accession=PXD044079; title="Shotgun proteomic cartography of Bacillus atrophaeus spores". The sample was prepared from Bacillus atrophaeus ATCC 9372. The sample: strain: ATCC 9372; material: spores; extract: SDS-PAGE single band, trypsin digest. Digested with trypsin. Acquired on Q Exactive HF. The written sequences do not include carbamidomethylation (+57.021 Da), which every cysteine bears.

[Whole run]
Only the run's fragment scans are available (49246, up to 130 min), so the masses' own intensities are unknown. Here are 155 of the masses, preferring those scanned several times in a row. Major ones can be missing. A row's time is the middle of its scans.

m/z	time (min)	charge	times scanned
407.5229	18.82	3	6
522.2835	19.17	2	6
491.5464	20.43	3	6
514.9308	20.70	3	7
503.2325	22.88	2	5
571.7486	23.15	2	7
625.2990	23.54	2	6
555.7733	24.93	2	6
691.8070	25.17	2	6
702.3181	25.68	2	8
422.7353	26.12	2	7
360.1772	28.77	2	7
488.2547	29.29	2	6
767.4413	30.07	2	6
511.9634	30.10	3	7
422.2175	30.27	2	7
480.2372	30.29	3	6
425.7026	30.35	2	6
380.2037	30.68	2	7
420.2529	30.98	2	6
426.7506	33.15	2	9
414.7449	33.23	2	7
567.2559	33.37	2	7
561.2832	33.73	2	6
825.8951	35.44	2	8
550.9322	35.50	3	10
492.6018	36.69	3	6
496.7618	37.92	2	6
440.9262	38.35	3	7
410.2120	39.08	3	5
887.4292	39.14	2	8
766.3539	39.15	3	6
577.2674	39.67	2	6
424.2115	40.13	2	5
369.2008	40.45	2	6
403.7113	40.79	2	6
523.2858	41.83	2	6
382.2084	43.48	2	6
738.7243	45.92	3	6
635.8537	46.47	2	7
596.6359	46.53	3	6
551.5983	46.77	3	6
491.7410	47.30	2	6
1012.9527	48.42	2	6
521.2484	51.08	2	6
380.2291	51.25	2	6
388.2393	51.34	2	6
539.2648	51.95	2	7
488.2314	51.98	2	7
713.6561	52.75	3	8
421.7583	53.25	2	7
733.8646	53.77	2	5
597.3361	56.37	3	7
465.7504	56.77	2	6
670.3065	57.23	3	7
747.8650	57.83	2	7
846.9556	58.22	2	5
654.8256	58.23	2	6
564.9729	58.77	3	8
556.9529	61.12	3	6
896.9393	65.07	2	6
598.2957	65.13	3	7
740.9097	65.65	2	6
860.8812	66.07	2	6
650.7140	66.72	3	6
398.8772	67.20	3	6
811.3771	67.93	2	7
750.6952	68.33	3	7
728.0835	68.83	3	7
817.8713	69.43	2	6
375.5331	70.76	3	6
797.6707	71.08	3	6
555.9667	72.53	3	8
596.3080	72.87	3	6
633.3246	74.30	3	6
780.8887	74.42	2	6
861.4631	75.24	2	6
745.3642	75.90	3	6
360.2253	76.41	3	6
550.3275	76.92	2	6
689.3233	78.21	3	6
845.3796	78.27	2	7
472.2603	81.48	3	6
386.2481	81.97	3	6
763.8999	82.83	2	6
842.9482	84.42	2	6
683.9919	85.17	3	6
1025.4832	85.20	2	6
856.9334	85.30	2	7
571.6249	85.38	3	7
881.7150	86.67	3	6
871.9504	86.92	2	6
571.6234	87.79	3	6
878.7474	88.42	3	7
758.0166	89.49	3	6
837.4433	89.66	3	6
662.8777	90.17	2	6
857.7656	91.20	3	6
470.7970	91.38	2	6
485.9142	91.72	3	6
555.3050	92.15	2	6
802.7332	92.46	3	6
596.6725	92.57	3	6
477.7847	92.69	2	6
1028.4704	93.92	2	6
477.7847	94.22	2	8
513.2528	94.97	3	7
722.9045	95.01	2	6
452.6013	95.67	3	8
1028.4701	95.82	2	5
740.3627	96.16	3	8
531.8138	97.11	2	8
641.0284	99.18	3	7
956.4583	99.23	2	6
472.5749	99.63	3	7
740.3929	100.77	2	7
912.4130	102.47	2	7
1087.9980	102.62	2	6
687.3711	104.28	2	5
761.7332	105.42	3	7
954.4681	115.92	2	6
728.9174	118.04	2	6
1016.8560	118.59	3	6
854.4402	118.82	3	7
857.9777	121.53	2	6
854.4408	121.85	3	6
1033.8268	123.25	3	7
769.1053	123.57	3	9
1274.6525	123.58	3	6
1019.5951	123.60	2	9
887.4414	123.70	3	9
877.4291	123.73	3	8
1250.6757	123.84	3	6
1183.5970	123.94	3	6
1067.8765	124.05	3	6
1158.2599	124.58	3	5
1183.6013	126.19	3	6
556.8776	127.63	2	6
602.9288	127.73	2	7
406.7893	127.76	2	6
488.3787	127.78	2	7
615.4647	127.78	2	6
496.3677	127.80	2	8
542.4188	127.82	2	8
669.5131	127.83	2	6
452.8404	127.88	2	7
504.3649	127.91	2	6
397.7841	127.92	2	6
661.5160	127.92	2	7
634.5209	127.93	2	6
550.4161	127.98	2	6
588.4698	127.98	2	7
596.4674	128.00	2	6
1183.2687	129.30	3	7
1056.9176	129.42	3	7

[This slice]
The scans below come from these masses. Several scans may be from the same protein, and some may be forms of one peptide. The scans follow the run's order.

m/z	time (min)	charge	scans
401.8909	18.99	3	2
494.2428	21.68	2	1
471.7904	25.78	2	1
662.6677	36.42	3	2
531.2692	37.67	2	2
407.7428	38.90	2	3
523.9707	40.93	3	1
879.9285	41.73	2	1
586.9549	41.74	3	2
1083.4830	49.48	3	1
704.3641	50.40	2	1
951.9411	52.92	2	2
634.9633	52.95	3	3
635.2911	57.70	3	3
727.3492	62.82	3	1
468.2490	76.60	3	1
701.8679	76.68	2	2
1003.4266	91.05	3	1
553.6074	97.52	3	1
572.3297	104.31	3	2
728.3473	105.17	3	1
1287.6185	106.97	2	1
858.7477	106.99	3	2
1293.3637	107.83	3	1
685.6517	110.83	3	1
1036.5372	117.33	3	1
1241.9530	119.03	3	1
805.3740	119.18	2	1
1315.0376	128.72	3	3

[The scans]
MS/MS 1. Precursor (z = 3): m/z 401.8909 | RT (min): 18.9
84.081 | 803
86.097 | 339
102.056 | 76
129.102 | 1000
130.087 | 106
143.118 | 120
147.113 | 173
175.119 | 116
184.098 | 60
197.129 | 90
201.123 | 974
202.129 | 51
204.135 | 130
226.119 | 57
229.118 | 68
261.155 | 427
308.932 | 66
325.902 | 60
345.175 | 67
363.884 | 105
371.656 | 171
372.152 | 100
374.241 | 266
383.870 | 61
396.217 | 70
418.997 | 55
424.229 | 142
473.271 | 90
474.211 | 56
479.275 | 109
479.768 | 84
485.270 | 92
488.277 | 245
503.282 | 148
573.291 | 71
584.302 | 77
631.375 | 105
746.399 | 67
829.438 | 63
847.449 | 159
Candidate peptides:
  DIKTDKEIGGK (very high, 99%)
Fragment matches:
imm. K-NH3: 84.081
imm. L/I: 86.097
imm. E: 102.056
y1-H2O: 129.102
y1-NH3: 130.087
y1: 147.113
a2: 201.123
a2 isotope: 202.129
y2: 204.135
b2: 229.118
y3: 261.155
KTD internal: 345.175
y4: 374.241
p-NH3^3+: 396.217
y8^2+: 424.229
KTDK internal: 473.271
y9-H2O^2+: 479.275
y9-NH3^2+: 479.768
y5-H2O: 485.270
y9^2+: 488.277
y5: 503.282
b5: 573.291
y6: 631.375
y7: 746.399
y8-H2O: 829.438
y8: 847.449

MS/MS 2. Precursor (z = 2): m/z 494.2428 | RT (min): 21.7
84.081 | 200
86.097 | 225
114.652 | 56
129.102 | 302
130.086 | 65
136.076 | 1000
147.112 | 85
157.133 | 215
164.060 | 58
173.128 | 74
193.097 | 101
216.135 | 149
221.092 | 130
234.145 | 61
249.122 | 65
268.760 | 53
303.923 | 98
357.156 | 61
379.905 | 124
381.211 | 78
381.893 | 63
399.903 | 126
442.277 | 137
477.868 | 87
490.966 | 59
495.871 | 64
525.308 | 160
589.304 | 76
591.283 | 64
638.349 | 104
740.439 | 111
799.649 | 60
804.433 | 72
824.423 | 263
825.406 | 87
Candidate peptides:
  YGEEKFSK (very high, 99%)
Fragment matches:
imm. K-NH3: 84.081
y1-H2O: 129.102
y1-NH3: 130.086
imm. Y: 136.076
y1: 147.112
a2: 193.097
y2-H2O: 216.135
b2: 221.092
y2: 234.145
y3: 381.211
y5: 638.349
y7: 824.423

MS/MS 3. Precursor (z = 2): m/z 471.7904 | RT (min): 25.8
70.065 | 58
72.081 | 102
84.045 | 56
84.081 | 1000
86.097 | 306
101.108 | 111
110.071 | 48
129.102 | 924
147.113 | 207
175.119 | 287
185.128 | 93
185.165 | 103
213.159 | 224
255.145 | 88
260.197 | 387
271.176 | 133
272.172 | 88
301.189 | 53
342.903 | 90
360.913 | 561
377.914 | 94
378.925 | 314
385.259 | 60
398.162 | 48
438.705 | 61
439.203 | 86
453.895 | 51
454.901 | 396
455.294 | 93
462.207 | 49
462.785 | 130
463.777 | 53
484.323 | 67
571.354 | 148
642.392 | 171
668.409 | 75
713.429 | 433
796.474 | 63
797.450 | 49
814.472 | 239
Candidate peptides:
  KTAASVIPR (very high, 99%)
Fragment matches:
imm. P: 70.065
imm. V: 72.081
imm. K-NH3: 84.081
imm. L/I: 86.097
a1: 101.108
y1: 175.119
y2-NH3: 255.145
y2: 272.172
b3: 301.189
y3: 385.259
p-H2O^2+: 462.785
y4: 484.323
y5: 571.354
y6: 642.392
y7: 713.429
y8-H2O: 796.474
y8-NH3: 797.450
y8: 814.472

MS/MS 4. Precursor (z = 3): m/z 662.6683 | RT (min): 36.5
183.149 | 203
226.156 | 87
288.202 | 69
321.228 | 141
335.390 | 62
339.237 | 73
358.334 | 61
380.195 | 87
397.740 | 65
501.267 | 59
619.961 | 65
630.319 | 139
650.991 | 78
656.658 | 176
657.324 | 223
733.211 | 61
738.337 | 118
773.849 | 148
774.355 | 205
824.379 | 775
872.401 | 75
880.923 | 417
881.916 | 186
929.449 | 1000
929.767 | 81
Candidate peptides:
  KPITASEEELEENNRAR (high, 90%)
Fragment matches:
b2: 226.156
b3-H2O: 321.228
b3: 339.237
y6^2+: 380.195
p-H2O^3+: 656.658
y12^2+: 738.337
y13^2+: 773.849
y13^2+ isotope: 774.355
y14^2+: 824.379
y15-NH3^2+: 872.401
y15^2+: 880.923
y16^2+: 929.449

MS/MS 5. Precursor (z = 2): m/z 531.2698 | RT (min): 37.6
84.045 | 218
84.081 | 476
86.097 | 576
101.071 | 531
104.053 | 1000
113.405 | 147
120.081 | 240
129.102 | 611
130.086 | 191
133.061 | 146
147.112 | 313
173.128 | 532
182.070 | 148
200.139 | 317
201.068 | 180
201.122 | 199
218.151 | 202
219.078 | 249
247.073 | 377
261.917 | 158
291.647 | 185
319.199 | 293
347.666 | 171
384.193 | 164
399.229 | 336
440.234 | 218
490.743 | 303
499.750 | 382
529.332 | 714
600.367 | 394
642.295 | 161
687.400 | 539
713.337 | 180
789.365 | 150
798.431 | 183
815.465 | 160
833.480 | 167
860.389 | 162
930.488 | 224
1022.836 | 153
Candidate peptides:
  MDQSAPLTAK (very high, 99%)
Fragment matches:
imm. Q-NH3: 84.045
imm. K-NH3: 84.081
imm. L/I: 86.097
imm. Q: 101.071
imm. M: 104.053
y1-H2O: 129.102
y1-NH3: 130.086
y1: 147.112
y2-H2O: 200.139
y2-NH3: 201.122
y2: 218.151
a2: 219.078
b2: 247.073
y3: 319.199
y8-H2O^2+: 399.229
y5: 529.332
y6: 600.367
y7: 687.400
y8-NH3: 798.431
y8: 815.465
y9: 930.488

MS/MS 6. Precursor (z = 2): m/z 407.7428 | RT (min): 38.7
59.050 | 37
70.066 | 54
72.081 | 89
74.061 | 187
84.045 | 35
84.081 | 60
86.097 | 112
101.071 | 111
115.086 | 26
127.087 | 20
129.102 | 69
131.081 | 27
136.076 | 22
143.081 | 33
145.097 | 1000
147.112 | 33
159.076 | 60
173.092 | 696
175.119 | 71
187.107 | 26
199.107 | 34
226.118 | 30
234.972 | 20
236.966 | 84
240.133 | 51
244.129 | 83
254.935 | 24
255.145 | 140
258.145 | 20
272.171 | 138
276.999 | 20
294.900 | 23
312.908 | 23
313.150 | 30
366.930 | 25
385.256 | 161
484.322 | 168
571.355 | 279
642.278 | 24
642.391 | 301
Against scan 3, the neutral mass is about 128.10 Da lighter. The peaks in common include scan 3's y1, y2, y3, y4, y5 and y6. Moved by the same mass: scan 3's b3 to 173.092 (b2 here).
Candidate peptides:
  TAASVIPR (very high, 99%)
Fragment matches:
imm. P: 70.066
imm. V: 72.081
a1: 74.061
imm. L/I: 86.097
AA-CO internal: 115.086
AS-CO internal: 131.081
AA internal: 143.081
a2: 145.097
AS internal: 159.076
b2: 173.092
y1: 175.119
SV internal: 187.107
b3-H2O: 226.118
ASV-H2O internal: 240.133
b3: 244.129
y2-NH3: 255.145
ASV internal: 258.145
y2: 272.171
b4-H2O: 313.150
y3: 385.256
y4: 484.322
y5: 571.355
y6: 642.391

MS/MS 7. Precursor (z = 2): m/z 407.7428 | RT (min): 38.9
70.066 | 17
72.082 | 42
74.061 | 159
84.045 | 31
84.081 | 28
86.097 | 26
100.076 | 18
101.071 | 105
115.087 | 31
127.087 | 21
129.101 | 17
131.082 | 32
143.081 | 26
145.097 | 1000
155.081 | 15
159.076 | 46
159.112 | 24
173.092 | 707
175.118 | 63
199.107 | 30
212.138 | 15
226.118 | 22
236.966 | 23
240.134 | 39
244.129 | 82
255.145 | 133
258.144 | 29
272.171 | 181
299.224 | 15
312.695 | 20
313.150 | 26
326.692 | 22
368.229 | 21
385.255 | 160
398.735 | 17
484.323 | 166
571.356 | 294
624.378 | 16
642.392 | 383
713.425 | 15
Same precursor as scan 6 and at about the same time. The peaks in common include that scan's b2, b3, y1, y2, y3, y4, y5 and y6.
Candidate peptides:
  TAASVIPR (very high, 99%)
Fragment matches:
imm. P: 70.066
imm. V: 72.082
a1: 74.061
imm. L/I: 86.097
AA-CO internal: 115.087
AS-CO internal: 131.082
AA internal: 143.081
a2: 145.097
b2-H2O: 155.081
AS internal: 159.076
b2: 173.092
y1: 175.118
b3-H2O: 226.118
ASV-H2O internal: 240.134
b3: 244.129
y2-NH3: 255.145
ASV internal: 258.144
y2: 272.171
y6-H2O^2+: 312.695
b4-H2O: 313.150
y3-NH3: 368.229
y3: 385.255
p-H2O^2+: 398.735
y4: 484.323
y5: 571.356
y6-H2O: 624.378
y6: 642.392
y7: 713.425

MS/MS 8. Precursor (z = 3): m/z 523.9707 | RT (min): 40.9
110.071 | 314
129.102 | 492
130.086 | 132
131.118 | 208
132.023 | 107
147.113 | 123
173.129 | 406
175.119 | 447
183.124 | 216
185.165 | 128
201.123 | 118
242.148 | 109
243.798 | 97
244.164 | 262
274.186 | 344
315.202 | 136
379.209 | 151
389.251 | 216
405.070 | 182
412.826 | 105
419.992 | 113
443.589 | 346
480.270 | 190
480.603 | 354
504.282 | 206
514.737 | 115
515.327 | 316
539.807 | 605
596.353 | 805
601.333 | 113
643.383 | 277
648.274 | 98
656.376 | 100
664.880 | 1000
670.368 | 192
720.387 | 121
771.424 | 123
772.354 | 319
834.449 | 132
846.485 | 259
Candidate peptides:
  LQHLAHLRPDLTR (very high, 99%)
Fragment matches:
imm. H: 110.071
y1: 175.119
b2: 242.148
b3: 379.209
y3: 389.251
y11^3+: 443.589
y4: 504.282
y9^2+: 539.807
y10^2+: 596.353
y5: 601.333
y11-NH3^2+: 656.376
y11^2+: 664.880
y12-NH3^2+: 720.387

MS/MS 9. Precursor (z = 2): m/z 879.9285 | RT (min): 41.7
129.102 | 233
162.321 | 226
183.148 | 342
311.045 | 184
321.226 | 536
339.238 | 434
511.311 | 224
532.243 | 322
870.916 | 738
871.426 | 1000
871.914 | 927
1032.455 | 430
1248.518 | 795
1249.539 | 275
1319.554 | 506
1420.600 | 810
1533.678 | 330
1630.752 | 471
Candidate peptides:
  KPITASEEELEENNR (very high, 99%)
Fragment matches:
b3-H2O: 321.226
b3: 339.238
b5: 511.311
y4: 532.243
p-H2O^2+: 870.916
p-NH3^2+: 871.426
y8: 1032.455
y10: 1248.518
y11: 1319.554
y12: 1420.600
y13: 1533.678
y14: 1630.752

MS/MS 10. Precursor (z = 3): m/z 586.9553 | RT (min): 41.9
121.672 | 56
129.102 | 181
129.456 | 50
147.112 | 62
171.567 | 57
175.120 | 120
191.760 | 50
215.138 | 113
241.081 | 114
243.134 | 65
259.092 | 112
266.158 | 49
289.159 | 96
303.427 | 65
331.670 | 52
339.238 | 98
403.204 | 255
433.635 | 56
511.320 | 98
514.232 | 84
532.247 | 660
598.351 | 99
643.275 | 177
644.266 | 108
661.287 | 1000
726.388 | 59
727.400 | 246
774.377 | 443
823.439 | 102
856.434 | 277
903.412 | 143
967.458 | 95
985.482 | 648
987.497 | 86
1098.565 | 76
The same neutral mass as scan 9, at another charge and at about the same time. The peaks in common include scan 9's b3, b5 and y4.
Candidate peptides:
  KPITASEEELEENNR (very high, 99%)
Fragment matches:
y1: 175.120
IT internal: 215.138
EE-H2O internal: 241.081
EL internal: 243.134
EE internal: 259.092
y2: 289.159
b3: 339.238
y3: 403.204
b5: 511.320
y4-H2O: 514.232
y4: 532.247
b6: 598.351
y5-H2O: 643.275
y5-NH3: 644.266
y5: 661.287
b7: 727.400
y6: 774.377
b8: 856.434
y7: 903.412
b9-H2O: 967.458
b9: 985.482
b10: 1098.565

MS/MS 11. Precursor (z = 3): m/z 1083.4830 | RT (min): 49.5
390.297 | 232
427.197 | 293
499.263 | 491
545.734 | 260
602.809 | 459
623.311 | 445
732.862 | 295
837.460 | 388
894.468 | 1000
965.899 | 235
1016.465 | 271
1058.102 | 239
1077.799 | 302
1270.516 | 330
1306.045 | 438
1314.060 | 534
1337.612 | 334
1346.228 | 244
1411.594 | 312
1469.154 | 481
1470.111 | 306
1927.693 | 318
Candidate peptides:
  SPQGGPVSEDENANGETDQDQAQGPLQTNHK (low, 60%)
Fragment matches:
b5: 427.197
y4: 499.263
y11-NH3^2+: 602.809
b7: 623.311
y13^2+: 732.862
y7: 837.460
y8: 894.468
p-NH3^3+: 1077.799

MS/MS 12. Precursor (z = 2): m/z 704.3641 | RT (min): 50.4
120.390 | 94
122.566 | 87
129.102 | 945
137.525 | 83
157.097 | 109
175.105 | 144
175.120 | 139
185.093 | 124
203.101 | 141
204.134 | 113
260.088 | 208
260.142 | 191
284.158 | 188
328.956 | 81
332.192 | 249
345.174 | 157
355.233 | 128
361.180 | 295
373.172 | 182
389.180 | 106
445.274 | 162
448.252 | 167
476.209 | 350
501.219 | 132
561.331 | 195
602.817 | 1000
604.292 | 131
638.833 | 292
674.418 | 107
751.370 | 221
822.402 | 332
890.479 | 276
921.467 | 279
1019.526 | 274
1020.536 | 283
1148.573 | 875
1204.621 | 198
Candidate peptides:
  MKEESEIISVSR (very high, 99%)
Fragment matches:
y1: 175.120
b2: 260.142
b3: 389.180
y4: 448.252
y5: 561.331
y11^2+: 638.833
y6: 674.418
y8: 890.479
y9: 1019.526
y9 isotope: 1020.536
y10: 1148.573

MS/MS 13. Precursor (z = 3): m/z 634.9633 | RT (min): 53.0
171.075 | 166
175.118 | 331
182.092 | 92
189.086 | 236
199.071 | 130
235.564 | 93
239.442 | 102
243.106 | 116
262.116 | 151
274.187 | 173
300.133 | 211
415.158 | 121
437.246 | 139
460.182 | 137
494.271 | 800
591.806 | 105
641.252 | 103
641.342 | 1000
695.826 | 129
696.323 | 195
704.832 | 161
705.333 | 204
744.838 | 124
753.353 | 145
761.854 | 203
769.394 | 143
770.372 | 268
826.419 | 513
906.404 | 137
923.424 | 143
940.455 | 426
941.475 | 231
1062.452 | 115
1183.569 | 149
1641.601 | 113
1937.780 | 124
Candidate peptides:
  ESFNQDNKNGQFGYVR (very high, 99%)
Fragment matches:
y1: 175.118
a2: 189.086
b2-H2O: 199.071
FN internal: 262.116
y2: 274.187
y3: 437.246
b4-H2O: 460.182
y4: 494.271
y10^2+: 591.806
y5: 641.342
y12-NH3^2+: 704.832
y12-NH3^2+ isotope: 705.333
y13-NH3^2+: 761.854
y6: 769.394
y13^2+: 770.372
y7: 826.419
y8-NH3: 923.424
y8: 940.455

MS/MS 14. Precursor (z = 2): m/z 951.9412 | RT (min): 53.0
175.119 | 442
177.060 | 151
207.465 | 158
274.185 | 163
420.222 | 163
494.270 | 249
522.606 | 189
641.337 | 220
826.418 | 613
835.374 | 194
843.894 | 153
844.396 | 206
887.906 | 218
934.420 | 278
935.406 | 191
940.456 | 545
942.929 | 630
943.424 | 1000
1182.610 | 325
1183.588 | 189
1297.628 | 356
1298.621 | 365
Same neutral mass as scan 13, at another charge and at about the same time. Shared peaks include scan 13's y1, y2, y4, y5, y7 and y8.
Candidate peptides:
  ESFNQDNKNGQFGYVR (very high, 99%)
Fragment matches:
y1: 175.119
y2: 274.185
y3-NH3: 420.222
y4: 494.270
y5: 641.337
y7: 826.418
y14-NH3^2+: 835.374
y14^2+: 843.894
y14^2+ isotope: 844.396
y8: 940.456
p-H2O^2+: 942.929
p-NH3^2+: 943.424
y10: 1182.610
y11: 1297.628
y11 isotope: 1298.621

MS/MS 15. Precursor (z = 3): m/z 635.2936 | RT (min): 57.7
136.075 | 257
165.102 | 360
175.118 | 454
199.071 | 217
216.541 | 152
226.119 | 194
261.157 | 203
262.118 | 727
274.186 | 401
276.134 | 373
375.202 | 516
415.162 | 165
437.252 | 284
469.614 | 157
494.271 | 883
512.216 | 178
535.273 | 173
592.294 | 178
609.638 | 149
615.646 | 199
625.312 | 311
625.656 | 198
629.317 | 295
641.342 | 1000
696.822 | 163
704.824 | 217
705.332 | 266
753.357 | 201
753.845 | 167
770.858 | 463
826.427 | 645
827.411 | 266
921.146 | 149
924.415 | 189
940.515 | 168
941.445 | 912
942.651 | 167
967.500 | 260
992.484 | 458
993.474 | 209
Compared with scan 13, this peptide measures about 0.99 Da heavier. Shared peaks include that scan's y1, y2, y3, y4 and y5. Moved by the same mass, divided by the ion's charge: that scan's y8 to 941.445, y10^2+ to 592.294, y13^2+ to 770.858.
Candidate peptides:
  ESFNQDNKN[Deamidated]GQFGYVR (high, 90%)
  ESFNQDNKNGQ[Deamidated]FGYVR (very low, 5%)
Fragment matches, assuming the first:
imm. Y: 136.075
y1: 175.118
b2-H2O: 199.071
FN internal: 262.118
y2: 274.186
QF internal: 276.134
y3: 437.252
y4: 494.271
y9^2+: 535.273
y10^2+: 592.294
y5: 641.342
y13^2+: 770.858
y8-NH3: 924.415
y8: 941.445

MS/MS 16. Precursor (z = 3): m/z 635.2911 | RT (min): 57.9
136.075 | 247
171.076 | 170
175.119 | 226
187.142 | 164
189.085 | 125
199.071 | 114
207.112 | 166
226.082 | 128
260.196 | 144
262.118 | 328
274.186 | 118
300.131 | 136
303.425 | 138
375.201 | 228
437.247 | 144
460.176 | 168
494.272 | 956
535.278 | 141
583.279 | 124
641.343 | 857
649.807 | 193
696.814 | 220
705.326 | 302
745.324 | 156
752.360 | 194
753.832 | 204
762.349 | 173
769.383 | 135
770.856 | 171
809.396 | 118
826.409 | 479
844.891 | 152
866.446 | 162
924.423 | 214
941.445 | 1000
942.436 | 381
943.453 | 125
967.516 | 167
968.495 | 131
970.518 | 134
The same precursor as scan 15 and at about the same time. The peaks in common include that scan's y1, y2, y3, y4, y5, y8, y9^2+ and y13^2+.
Candidate peptides:
  ESFNQDNKN[Deamidated]GQFGYVR (very high, 99%)
Fragment matches:
imm. Y: 136.075
y1: 175.119
a2: 189.085
b2-H2O: 199.071
FN internal: 262.118
y2: 274.186
y3: 437.247
b4-H2O: 460.176
y4: 494.272
y9^2+: 535.278
y5: 641.343
y11^2+: 649.807
y12-NH3^2+: 705.326
y6-NH3: 752.360
y13-NH3^2+: 762.349
y13^2+: 770.856
y7-NH3: 809.396
y7: 826.409
y8-NH3: 924.423
y8: 941.445

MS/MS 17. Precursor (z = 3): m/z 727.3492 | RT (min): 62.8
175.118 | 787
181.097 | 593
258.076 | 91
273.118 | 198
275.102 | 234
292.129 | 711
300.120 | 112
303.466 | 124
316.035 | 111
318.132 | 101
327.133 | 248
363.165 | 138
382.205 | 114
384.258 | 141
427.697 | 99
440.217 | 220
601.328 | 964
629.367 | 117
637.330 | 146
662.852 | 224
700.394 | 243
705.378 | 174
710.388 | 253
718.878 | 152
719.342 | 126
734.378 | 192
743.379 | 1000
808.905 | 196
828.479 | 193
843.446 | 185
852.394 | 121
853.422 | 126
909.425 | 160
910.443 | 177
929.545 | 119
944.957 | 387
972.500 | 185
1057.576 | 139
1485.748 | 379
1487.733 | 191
Candidate peptides:
  YQANSMPDDTQTKVPTIDR (very high, 99%)
Fragment matches:
y1: 175.118
y2-NH3: 273.118
b2-NH3: 275.102
b2: 292.129
b3: 363.165
y5: 601.328
y11^2+: 637.330
y6: 700.394
y13-H2O^2+: 734.378
y13^2+: 743.379
y14^2+: 808.905
y7: 828.479
y16^2+: 909.425
y8: 929.545
y17^2+: 944.957
y13: 1485.748

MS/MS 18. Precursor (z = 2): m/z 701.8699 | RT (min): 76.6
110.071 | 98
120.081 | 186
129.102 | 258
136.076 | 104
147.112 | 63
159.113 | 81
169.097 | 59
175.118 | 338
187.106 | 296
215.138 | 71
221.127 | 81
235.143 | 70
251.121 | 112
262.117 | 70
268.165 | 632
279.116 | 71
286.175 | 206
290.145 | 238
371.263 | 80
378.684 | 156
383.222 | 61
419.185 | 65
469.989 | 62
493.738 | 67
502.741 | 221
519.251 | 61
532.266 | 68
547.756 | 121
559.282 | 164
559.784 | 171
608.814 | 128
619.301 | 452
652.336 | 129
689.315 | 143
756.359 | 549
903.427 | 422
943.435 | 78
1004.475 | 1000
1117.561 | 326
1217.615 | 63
Candidate peptides:
  VSVITFHSLEDR (very high, 99%)
Fragment matches:
imm. H: 110.071
imm. F: 120.081
a2: 159.113
b2-H2O: 169.097
y1: 175.118
b2: 187.106
IT internal: 215.138
b3-H2O: 268.165
b3: 286.175
y2: 290.145
y6^2+: 378.684
y3: 419.185
y8-H2O^2+: 493.738
y8^2+: 502.741
y4: 532.266
y9^2+: 559.282
y9^2+ isotope: 559.784
y10^2+: 608.814
y5: 619.301
y11^2+: 652.336
y6: 756.359
y7: 903.427
y8: 1004.475
y9: 1117.561

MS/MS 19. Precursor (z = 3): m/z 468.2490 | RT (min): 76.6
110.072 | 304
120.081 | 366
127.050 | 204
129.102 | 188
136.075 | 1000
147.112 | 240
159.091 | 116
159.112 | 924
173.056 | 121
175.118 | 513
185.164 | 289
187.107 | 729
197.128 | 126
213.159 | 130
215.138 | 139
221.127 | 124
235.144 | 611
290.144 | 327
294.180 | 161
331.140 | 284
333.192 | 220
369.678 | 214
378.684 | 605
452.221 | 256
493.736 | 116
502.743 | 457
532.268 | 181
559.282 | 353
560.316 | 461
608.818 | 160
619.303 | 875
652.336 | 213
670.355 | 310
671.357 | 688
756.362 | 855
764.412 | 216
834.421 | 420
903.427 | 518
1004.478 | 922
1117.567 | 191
The same neutral mass as scan 18, at another charge and at about the same time. The peaks in common include scan 18's y6^2+, y7, y8, y8^2+, y9, y9^2+, y10^2+ and y11^2+.
Candidate peptides:
  VSVITFHSLEDR (very high, 99%)
Fragment matches:
imm. H: 110.072
imm. F: 120.081
a2: 159.112
y1: 175.118
VI-CO internal: 185.164
b2: 187.107
IT-H2O internal: 197.128
VI internal: 213.159
IT internal: 215.138
y2: 290.144
y6-H2O^2+: 369.678
y6^2+: 378.684
y7^2+: 452.221
y8-H2O^2+: 493.736
y8^2+: 502.743
y4: 532.268
y9^2+: 559.282
y10^2+: 608.818
y5: 619.303
y11^2+: 652.336
y6: 756.362
y7: 903.427
y8: 1004.478
y9: 1117.567

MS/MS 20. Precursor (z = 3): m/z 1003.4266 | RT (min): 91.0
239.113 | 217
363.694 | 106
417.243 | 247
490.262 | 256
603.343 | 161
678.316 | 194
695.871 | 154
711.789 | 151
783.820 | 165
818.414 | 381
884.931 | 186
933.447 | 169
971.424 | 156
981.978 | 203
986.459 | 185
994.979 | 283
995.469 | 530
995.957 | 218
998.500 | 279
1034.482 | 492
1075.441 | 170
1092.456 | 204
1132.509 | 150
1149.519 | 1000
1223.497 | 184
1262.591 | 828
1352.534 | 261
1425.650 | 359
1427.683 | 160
Candidate peptides:
  SPDHIQQGNDMECAYLDTDGNMVIER (high, 90%)
Fragment matches:
y3: 417.243
b6: 678.316
y7: 818.414
y8: 933.447
y9: 1034.482
b10-NH3: 1075.441
b10: 1092.456
y10: 1149.519
b11: 1223.497
y11: 1262.591
b12: 1352.534
y12: 1425.650

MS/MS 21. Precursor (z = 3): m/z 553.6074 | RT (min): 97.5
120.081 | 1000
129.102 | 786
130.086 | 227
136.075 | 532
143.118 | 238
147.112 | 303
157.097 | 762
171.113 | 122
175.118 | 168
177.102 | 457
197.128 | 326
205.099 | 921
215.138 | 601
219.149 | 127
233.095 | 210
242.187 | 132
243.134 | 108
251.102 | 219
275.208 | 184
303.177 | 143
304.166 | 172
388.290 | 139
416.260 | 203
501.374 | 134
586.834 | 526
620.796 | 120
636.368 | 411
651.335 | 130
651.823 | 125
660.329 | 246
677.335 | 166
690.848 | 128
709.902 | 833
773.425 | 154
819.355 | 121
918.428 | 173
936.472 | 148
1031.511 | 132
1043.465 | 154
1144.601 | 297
Candidate peptides: no peptide assigned

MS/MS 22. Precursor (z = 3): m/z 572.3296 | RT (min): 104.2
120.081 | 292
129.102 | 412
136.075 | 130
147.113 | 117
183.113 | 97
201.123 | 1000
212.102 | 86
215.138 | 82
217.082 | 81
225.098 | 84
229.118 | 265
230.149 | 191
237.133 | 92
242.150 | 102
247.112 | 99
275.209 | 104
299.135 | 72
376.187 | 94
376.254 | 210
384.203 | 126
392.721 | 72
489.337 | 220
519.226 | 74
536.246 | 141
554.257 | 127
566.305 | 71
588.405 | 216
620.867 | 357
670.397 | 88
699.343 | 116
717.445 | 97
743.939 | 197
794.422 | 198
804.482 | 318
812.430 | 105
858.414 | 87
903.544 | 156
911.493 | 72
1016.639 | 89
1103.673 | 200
Candidate peptides:
  DLFVHSIVSEVITKK (very high, 99%)
Fragment matches:
imm. F: 120.081
y1-H2O: 129.102
y1: 147.113
a2: 201.123
IT internal: 215.138
SE internal: 217.082
HS internal: 225.098
b2: 229.118
TK internal: 230.149
VH internal: 237.133
y2: 275.209
b3: 376.187
y3: 376.254
FVH internal: 384.203
y4: 489.337
y5: 588.405
y11^2+: 620.867
y12^2+: 670.397
b6: 699.343
y6: 717.445
y13^2+: 743.939
b7-H2O: 794.422
y7: 804.482
b7: 812.430
y8: 903.544
b8: 911.493
y9: 1016.639
y10: 1103.673

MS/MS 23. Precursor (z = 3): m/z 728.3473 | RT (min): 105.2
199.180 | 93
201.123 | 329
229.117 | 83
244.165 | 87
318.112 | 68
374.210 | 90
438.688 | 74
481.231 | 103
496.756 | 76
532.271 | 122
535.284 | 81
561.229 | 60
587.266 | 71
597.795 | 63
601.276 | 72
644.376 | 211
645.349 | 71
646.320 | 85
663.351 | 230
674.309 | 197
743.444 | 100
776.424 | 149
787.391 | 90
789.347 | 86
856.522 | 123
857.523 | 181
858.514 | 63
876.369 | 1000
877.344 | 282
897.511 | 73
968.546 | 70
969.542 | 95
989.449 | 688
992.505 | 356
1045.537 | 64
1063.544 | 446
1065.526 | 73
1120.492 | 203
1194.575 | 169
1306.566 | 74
Candidate peptides:
  SDSRDISDIMADTIQEMKK (very high, 99%)
Fragment matches:
IS internal: 201.123
DI internal: 229.117
MAD internal: 318.112
b8^2+: 438.688
y8^2+: 496.756
y9^2+: 532.271
y4: 535.284
b5: 561.229
b11-H2O^2+: 587.266
y10^2+: 597.795
y5-H2O: 645.349
y5-NH3: 646.320
y5: 663.351
b6: 674.309
y6: 776.424
b8: 876.369
b9: 989.449
y8: 992.505
y9-H2O: 1045.537
y9: 1063.544
b10: 1120.492
y10: 1194.575
b12: 1306.566

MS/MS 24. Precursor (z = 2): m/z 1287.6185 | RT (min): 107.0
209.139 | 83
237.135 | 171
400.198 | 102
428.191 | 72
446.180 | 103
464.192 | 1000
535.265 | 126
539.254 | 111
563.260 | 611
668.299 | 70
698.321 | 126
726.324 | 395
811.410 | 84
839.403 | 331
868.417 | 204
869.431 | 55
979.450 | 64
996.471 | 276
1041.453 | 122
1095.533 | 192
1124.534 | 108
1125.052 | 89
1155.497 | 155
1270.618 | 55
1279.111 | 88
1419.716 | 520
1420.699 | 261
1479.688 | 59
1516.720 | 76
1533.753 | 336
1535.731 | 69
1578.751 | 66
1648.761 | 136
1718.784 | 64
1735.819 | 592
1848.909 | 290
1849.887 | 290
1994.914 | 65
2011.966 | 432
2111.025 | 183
Candidate peptides:
  YYHVYISDNPNLVQSIENYSR (very high, 99%)
Fragment matches:
HV-CO internal: 209.139
HV internal: 237.135
YHV internal: 400.198
b3-H2O: 446.180
b3: 464.192
a4: 535.265
y4: 539.254
b4: 563.260
y5: 668.299
a5: 698.321
b5: 726.324
a6: 811.410
b6: 839.403
y7: 868.417
y8-NH3: 979.450
y8: 996.471
b8: 1041.453
y9: 1095.533
y19^2+: 1124.534
b9: 1155.497
p-NH3^2+: 1279.111
y12: 1419.716
b12: 1479.688
y13-NH3: 1516.720
y13: 1533.753
b13: 1578.751
y14: 1648.761
y15-NH3: 1718.784
y15: 1735.819
y16: 1848.909
y17-NH3: 1994.914
y17: 2011.966
y18: 2111.025

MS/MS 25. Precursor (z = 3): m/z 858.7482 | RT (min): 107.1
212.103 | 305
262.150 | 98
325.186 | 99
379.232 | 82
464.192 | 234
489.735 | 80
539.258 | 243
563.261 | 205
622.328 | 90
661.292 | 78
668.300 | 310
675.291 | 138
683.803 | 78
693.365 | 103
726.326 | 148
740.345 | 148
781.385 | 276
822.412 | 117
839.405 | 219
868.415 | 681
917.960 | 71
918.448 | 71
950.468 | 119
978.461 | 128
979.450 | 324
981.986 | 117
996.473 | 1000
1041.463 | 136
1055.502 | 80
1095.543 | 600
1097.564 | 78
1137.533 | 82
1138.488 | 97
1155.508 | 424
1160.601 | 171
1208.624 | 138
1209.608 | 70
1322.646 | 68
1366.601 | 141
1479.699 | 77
The same neutral mass as scan 24, at another charge and at about the same time. The peaks in common include that scan's b8, b9, b12, y4, y5, y7, y8 and y9.
Candidate peptides:
  YYHVYISDNPNLVQSIENYSR (very high, 99%)
Fragment matches:
NP internal: 212.103
y2: 262.150
PNL internal: 325.186
b3: 464.192
y8-H2O^2+: 489.735
y4: 539.258
b4: 563.261
y5: 668.300
b11-NH3^2+: 675.291
b11^2+: 683.803
b5: 726.326
b12^2+: 740.345
y6: 781.385
b6: 839.405
y7: 868.415
y8-H2O: 978.461
y8-NH3: 979.450
y8: 996.473
b8: 1041.463
y9: 1095.543
b9-NH3: 1138.488
b9: 1155.508
y10: 1208.624
b11: 1366.601
b12: 1479.699

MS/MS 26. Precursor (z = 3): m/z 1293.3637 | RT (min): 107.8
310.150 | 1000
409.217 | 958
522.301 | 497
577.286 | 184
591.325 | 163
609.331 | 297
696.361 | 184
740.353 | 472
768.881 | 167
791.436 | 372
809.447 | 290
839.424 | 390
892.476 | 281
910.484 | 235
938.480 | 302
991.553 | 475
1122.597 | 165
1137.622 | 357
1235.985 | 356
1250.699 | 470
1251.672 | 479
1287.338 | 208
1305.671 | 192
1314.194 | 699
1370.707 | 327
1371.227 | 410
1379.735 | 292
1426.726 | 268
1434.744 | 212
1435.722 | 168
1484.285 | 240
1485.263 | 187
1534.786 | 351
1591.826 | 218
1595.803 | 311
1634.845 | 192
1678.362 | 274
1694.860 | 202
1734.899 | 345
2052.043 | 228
Candidate peptides:
  TAHVISSLTVQLPHVQDAATLVTDKEALVVYQTNSK via the M+1 peak (very high, 99%)
Fragment matches:
b3: 310.150
b4: 409.217
b5: 522.301
y5: 577.286
b6-H2O: 591.325
b6: 609.331
b7: 696.361
y6: 740.353
b8-H2O: 791.436
b8: 809.447
y7: 839.424
b9-H2O: 892.476
b9: 910.484
y8: 938.480
b10-H2O: 991.553
y10: 1122.597
b11: 1137.622
b12: 1250.699
y11: 1251.672
p-NH3^3+: 1287.338
y24-NH3^2+: 1305.671
y24^2+: 1314.194
y25^2+: 1370.707
y12: 1379.735
y26^2+: 1434.744
y27^2+: 1484.285
y28^2+: 1534.786
y14: 1595.803
y30^2+: 1634.845
y31^2+: 1678.362
y15: 1694.860
y32^2+: 1734.899
b20-H2O: 2052.043

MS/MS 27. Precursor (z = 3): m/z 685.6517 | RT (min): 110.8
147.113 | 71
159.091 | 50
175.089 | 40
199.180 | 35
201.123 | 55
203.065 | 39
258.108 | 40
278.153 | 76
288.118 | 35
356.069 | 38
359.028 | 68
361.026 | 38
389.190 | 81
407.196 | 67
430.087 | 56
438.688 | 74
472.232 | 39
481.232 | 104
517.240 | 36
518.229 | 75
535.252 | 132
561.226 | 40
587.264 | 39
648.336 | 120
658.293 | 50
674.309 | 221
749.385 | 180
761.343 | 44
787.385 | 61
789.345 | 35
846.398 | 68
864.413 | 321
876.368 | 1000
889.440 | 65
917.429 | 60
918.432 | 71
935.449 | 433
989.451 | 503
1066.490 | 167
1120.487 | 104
Against scan 23, this peptide measures about 128.09 Da lighter. The peaks in common include scan 23's b5, b6, b8, b8^2+, b9 and b10. Moved by the same mass: that scan's y4 to 407.196 (y3 here), y5 to 535.252 (y4 here), y6 to 648.336 (y5 here), y8 to 864.413 (y7 here), y9 to 935.449 (y8 here).
Candidate peptides:
  SDSRDISDIMADTIQEMK (very high, 99%)
Fragment matches:
y1: 147.113
IS internal: 201.123
b2: 203.065
QE internal: 258.108
y2: 278.153
ADT internal: 288.118
y3: 407.196
b8^2+: 438.688
y4-H2O: 517.240
y4-NH3: 518.229
y4: 535.252
b5: 561.226
b11-H2O^2+: 587.264
y5: 648.336
b6: 674.309
y6: 749.385
b7: 761.343
y7-H2O: 846.398
y7: 864.413
b8: 876.368
y8: 935.449
b9: 989.451
y9: 1066.490
b10: 1120.487

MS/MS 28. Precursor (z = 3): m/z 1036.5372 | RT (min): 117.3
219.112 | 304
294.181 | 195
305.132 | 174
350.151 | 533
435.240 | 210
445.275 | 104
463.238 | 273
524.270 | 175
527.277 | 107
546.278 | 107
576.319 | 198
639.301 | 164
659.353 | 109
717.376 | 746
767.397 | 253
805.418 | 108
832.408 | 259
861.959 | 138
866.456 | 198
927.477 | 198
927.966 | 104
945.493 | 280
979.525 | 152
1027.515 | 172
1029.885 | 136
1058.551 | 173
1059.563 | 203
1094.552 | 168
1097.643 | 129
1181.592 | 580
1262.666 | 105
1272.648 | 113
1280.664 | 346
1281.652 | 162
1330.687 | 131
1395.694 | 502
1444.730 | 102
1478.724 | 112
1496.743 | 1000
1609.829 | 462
Candidate peptides:
  DALTLPDIPDSLMIIGGGVIGCEFAGLFGR via the M+3 peak (low, 45%)
Fragment matches:
y16^2+: 805.418
y17^2+: 861.959
y18^2+: 927.477
y15-H2O: 1478.724
y15: 1496.743
y16: 1609.829

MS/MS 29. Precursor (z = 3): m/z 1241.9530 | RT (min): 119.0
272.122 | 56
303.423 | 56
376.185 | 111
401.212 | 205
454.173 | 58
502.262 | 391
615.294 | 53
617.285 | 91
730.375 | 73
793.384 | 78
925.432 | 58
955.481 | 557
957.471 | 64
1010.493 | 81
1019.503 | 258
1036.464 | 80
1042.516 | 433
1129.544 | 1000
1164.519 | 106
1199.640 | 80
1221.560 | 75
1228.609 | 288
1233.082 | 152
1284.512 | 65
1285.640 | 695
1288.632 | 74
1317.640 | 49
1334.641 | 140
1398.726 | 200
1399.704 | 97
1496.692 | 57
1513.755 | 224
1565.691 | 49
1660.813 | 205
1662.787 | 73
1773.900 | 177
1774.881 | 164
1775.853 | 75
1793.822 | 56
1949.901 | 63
Candidate peptides:
  YLKDCLNEQGITEIDGVLFDLGVSSPQLDTPER via the M+2 peak (very high, 99%)
Fragment matches:
DGV internal: 272.122
LFD internal: 376.185
y3: 401.212
y4: 502.262
y5: 617.285
y6: 730.375
b6: 793.384
b16^2+: 925.432
y8: 955.481
b8: 1036.464
y9: 1042.516
y10: 1129.544
b9: 1164.519
b10: 1221.560
y11: 1228.609
y12: 1285.640
b23-NH3^2+: 1288.632
b11-NH3: 1317.640
b11: 1334.641
y13: 1398.726
y26-NH3^2+: 1399.704
y14: 1513.755
y15: 1660.813
y16: 1773.900

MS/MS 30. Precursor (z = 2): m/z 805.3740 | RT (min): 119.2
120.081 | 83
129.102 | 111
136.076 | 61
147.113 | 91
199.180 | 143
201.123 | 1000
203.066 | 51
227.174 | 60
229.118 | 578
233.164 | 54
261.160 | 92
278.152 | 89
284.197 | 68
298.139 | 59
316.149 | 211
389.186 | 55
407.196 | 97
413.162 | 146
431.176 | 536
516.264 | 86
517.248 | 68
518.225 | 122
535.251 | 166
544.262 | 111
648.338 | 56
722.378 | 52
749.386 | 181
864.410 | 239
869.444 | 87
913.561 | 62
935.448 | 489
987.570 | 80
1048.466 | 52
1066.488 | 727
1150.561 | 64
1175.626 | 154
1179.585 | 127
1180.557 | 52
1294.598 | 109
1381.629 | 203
Compared with scan 27, this peptide measures about 445.20 Da lighter. The peaks in common include that scan's y2, y3, y4, y5, y6, y7, y8 and y9. Moved by the same mass: that scan's b7 to 316.149 (b3 here), b8 to 431.176 (b4 here), b9 to 544.262 (b5 here).
Candidate peptides:
  DISDIMADTIQEMK (very high, 99%)
Fragment matches:
y1-H2O: 129.102
y1: 147.113
a2: 201.123
SD internal: 203.066
b2: 229.118
y2: 278.152
b3-H2O: 298.139
b3: 316.149
y3-H2O: 389.186
y3: 407.196
b4-H2O: 413.162
b4: 431.176
a5: 516.264
y4-H2O: 517.248
y4-NH3: 518.225
y4: 535.251
b5: 544.262
y5: 648.338
y6: 749.386
y7: 864.410
y8: 935.448
y9-H2O: 1048.466
y9: 1066.488
y10: 1179.585
y11: 1294.598
y12: 1381.629

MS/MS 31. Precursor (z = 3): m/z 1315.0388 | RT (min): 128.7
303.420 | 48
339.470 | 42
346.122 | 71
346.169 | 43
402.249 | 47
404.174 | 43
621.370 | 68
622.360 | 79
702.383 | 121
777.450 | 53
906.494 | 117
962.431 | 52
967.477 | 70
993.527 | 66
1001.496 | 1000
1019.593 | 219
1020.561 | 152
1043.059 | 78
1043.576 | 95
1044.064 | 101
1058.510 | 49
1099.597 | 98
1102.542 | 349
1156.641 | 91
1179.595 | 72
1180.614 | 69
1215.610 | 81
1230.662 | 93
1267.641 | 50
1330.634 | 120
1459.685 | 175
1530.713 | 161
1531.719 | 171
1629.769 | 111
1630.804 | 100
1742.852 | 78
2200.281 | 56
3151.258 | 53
Candidate peptides: none found

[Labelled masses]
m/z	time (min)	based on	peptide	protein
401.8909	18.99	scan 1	DIKTDKEIGGK	Lipoprotein (A0ABM5M0W3)
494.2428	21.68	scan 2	YGEEKFSK	mraW
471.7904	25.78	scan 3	KTAASVIPR	Lipoprotein (A0ABM5M0W3)
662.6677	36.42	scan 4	KPITASEEELEENNRAR	mraW
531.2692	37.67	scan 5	MDQSAPLTAK	mraW
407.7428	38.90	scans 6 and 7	TAASVIPR	Lipoprotein (A0ABM5M0W3)
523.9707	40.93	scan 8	LQHLAHLRPDLTR	minC
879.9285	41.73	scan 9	KPITASEEELEENNR	mraW
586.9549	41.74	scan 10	KPITASEEELEENNR	mraW
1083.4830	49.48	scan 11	SPQGGPVSEDENANGETDQDQAQGPLQTNHK (uncertain)	Lipoprotein (A0ABM5M0W3), if the peptide is right
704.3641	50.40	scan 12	MKEESEIISVSR	minC
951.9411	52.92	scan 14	ESFNQDNKNGQFGYVR	Lipoprotein (A0ABM5M0W3)
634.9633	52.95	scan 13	ESFNQDNKNGQFGYVR	Lipoprotein (A0ABM5M0W3)
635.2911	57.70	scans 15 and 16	ESFNQDNKN[Deamidated]GQFGYVR	Lipoprotein (A0ABM5M0W3)
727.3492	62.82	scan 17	YQANSMPDDTQTKVPTIDR	Lipoprotein (A0ABM5M0W3)
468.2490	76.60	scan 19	VSVITFHSLEDR	mraW
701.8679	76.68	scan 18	VSVITFHSLEDR	mraW
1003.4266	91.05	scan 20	SPDHIQQGNDMECAYLDTDGNMVIER	minC
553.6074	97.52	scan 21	unassigned	-
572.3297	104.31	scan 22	DLFVHSIVSEVITKK	minC
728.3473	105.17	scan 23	SDSRDISDIMADTIQEMKK	Lipoprotein (A0ABM5M0W3)
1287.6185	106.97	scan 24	YYHVYISDNPNLVQSIENYSR	Lipoprotein (A0ABM5M0W3)
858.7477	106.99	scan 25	YYHVYISDNPNLVQSIENYSR	Lipoprotein (A0ABM5M0W3)
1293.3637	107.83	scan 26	TAHVISSLTVQLPHVQDAATLVTDKEALVVYQTNSK via the M+1 peak	Lipoprotein (A0ABM5M0W3)
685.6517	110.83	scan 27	SDSRDISDIMADTIQEMK	Lipoprotein (A0ABM5M0W3)
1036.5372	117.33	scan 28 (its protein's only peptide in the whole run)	DALTLPDIPDSLMIIGGGVIGCEFAGLFGR via the M+3 peak (only a guess)	acoL, if the peptide is right (rests on one peptide)
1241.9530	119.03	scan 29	YLKDCLNEQGITEIDGVLFDLGVSSPQLDTPER via the M+2 peak	mraW
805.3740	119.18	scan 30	DISDIMADTIQEMK	Lipoprotein (A0ABM5M0W3)
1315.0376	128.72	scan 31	unassigned	-

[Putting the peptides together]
- Scans 1, 3, 6, 7, 13, 14, 15, 16, 17, 23, 24, 25, 26, 27 and 30: 10 peptides of Lipoprotein (BATR1942_13985, A0ABM5M0W3). These scans cover residues 29-39, 48-82, 85-120, 131-160 and 163-181 of its 212 residues. Scan 11 may belong here too.
- Scans 2, 4, 5, 9, 10, 18, 19 and 29: 6 peptides of Ribosomal RNA small subunit methyltransferase H (mraW, A0ABM5LVV4). These scans cover residues 81-113, 127-136, 154-161, 237-248 and 284-300 of its 311 residues.
- Scans 8, 12, 20 and 22: 4 peptides of Probable septum site-determining protein MinC (minC, A0ABM5LZM9). These scans cover residues 80-94, 99-110 and 183-221 of its 226 residues.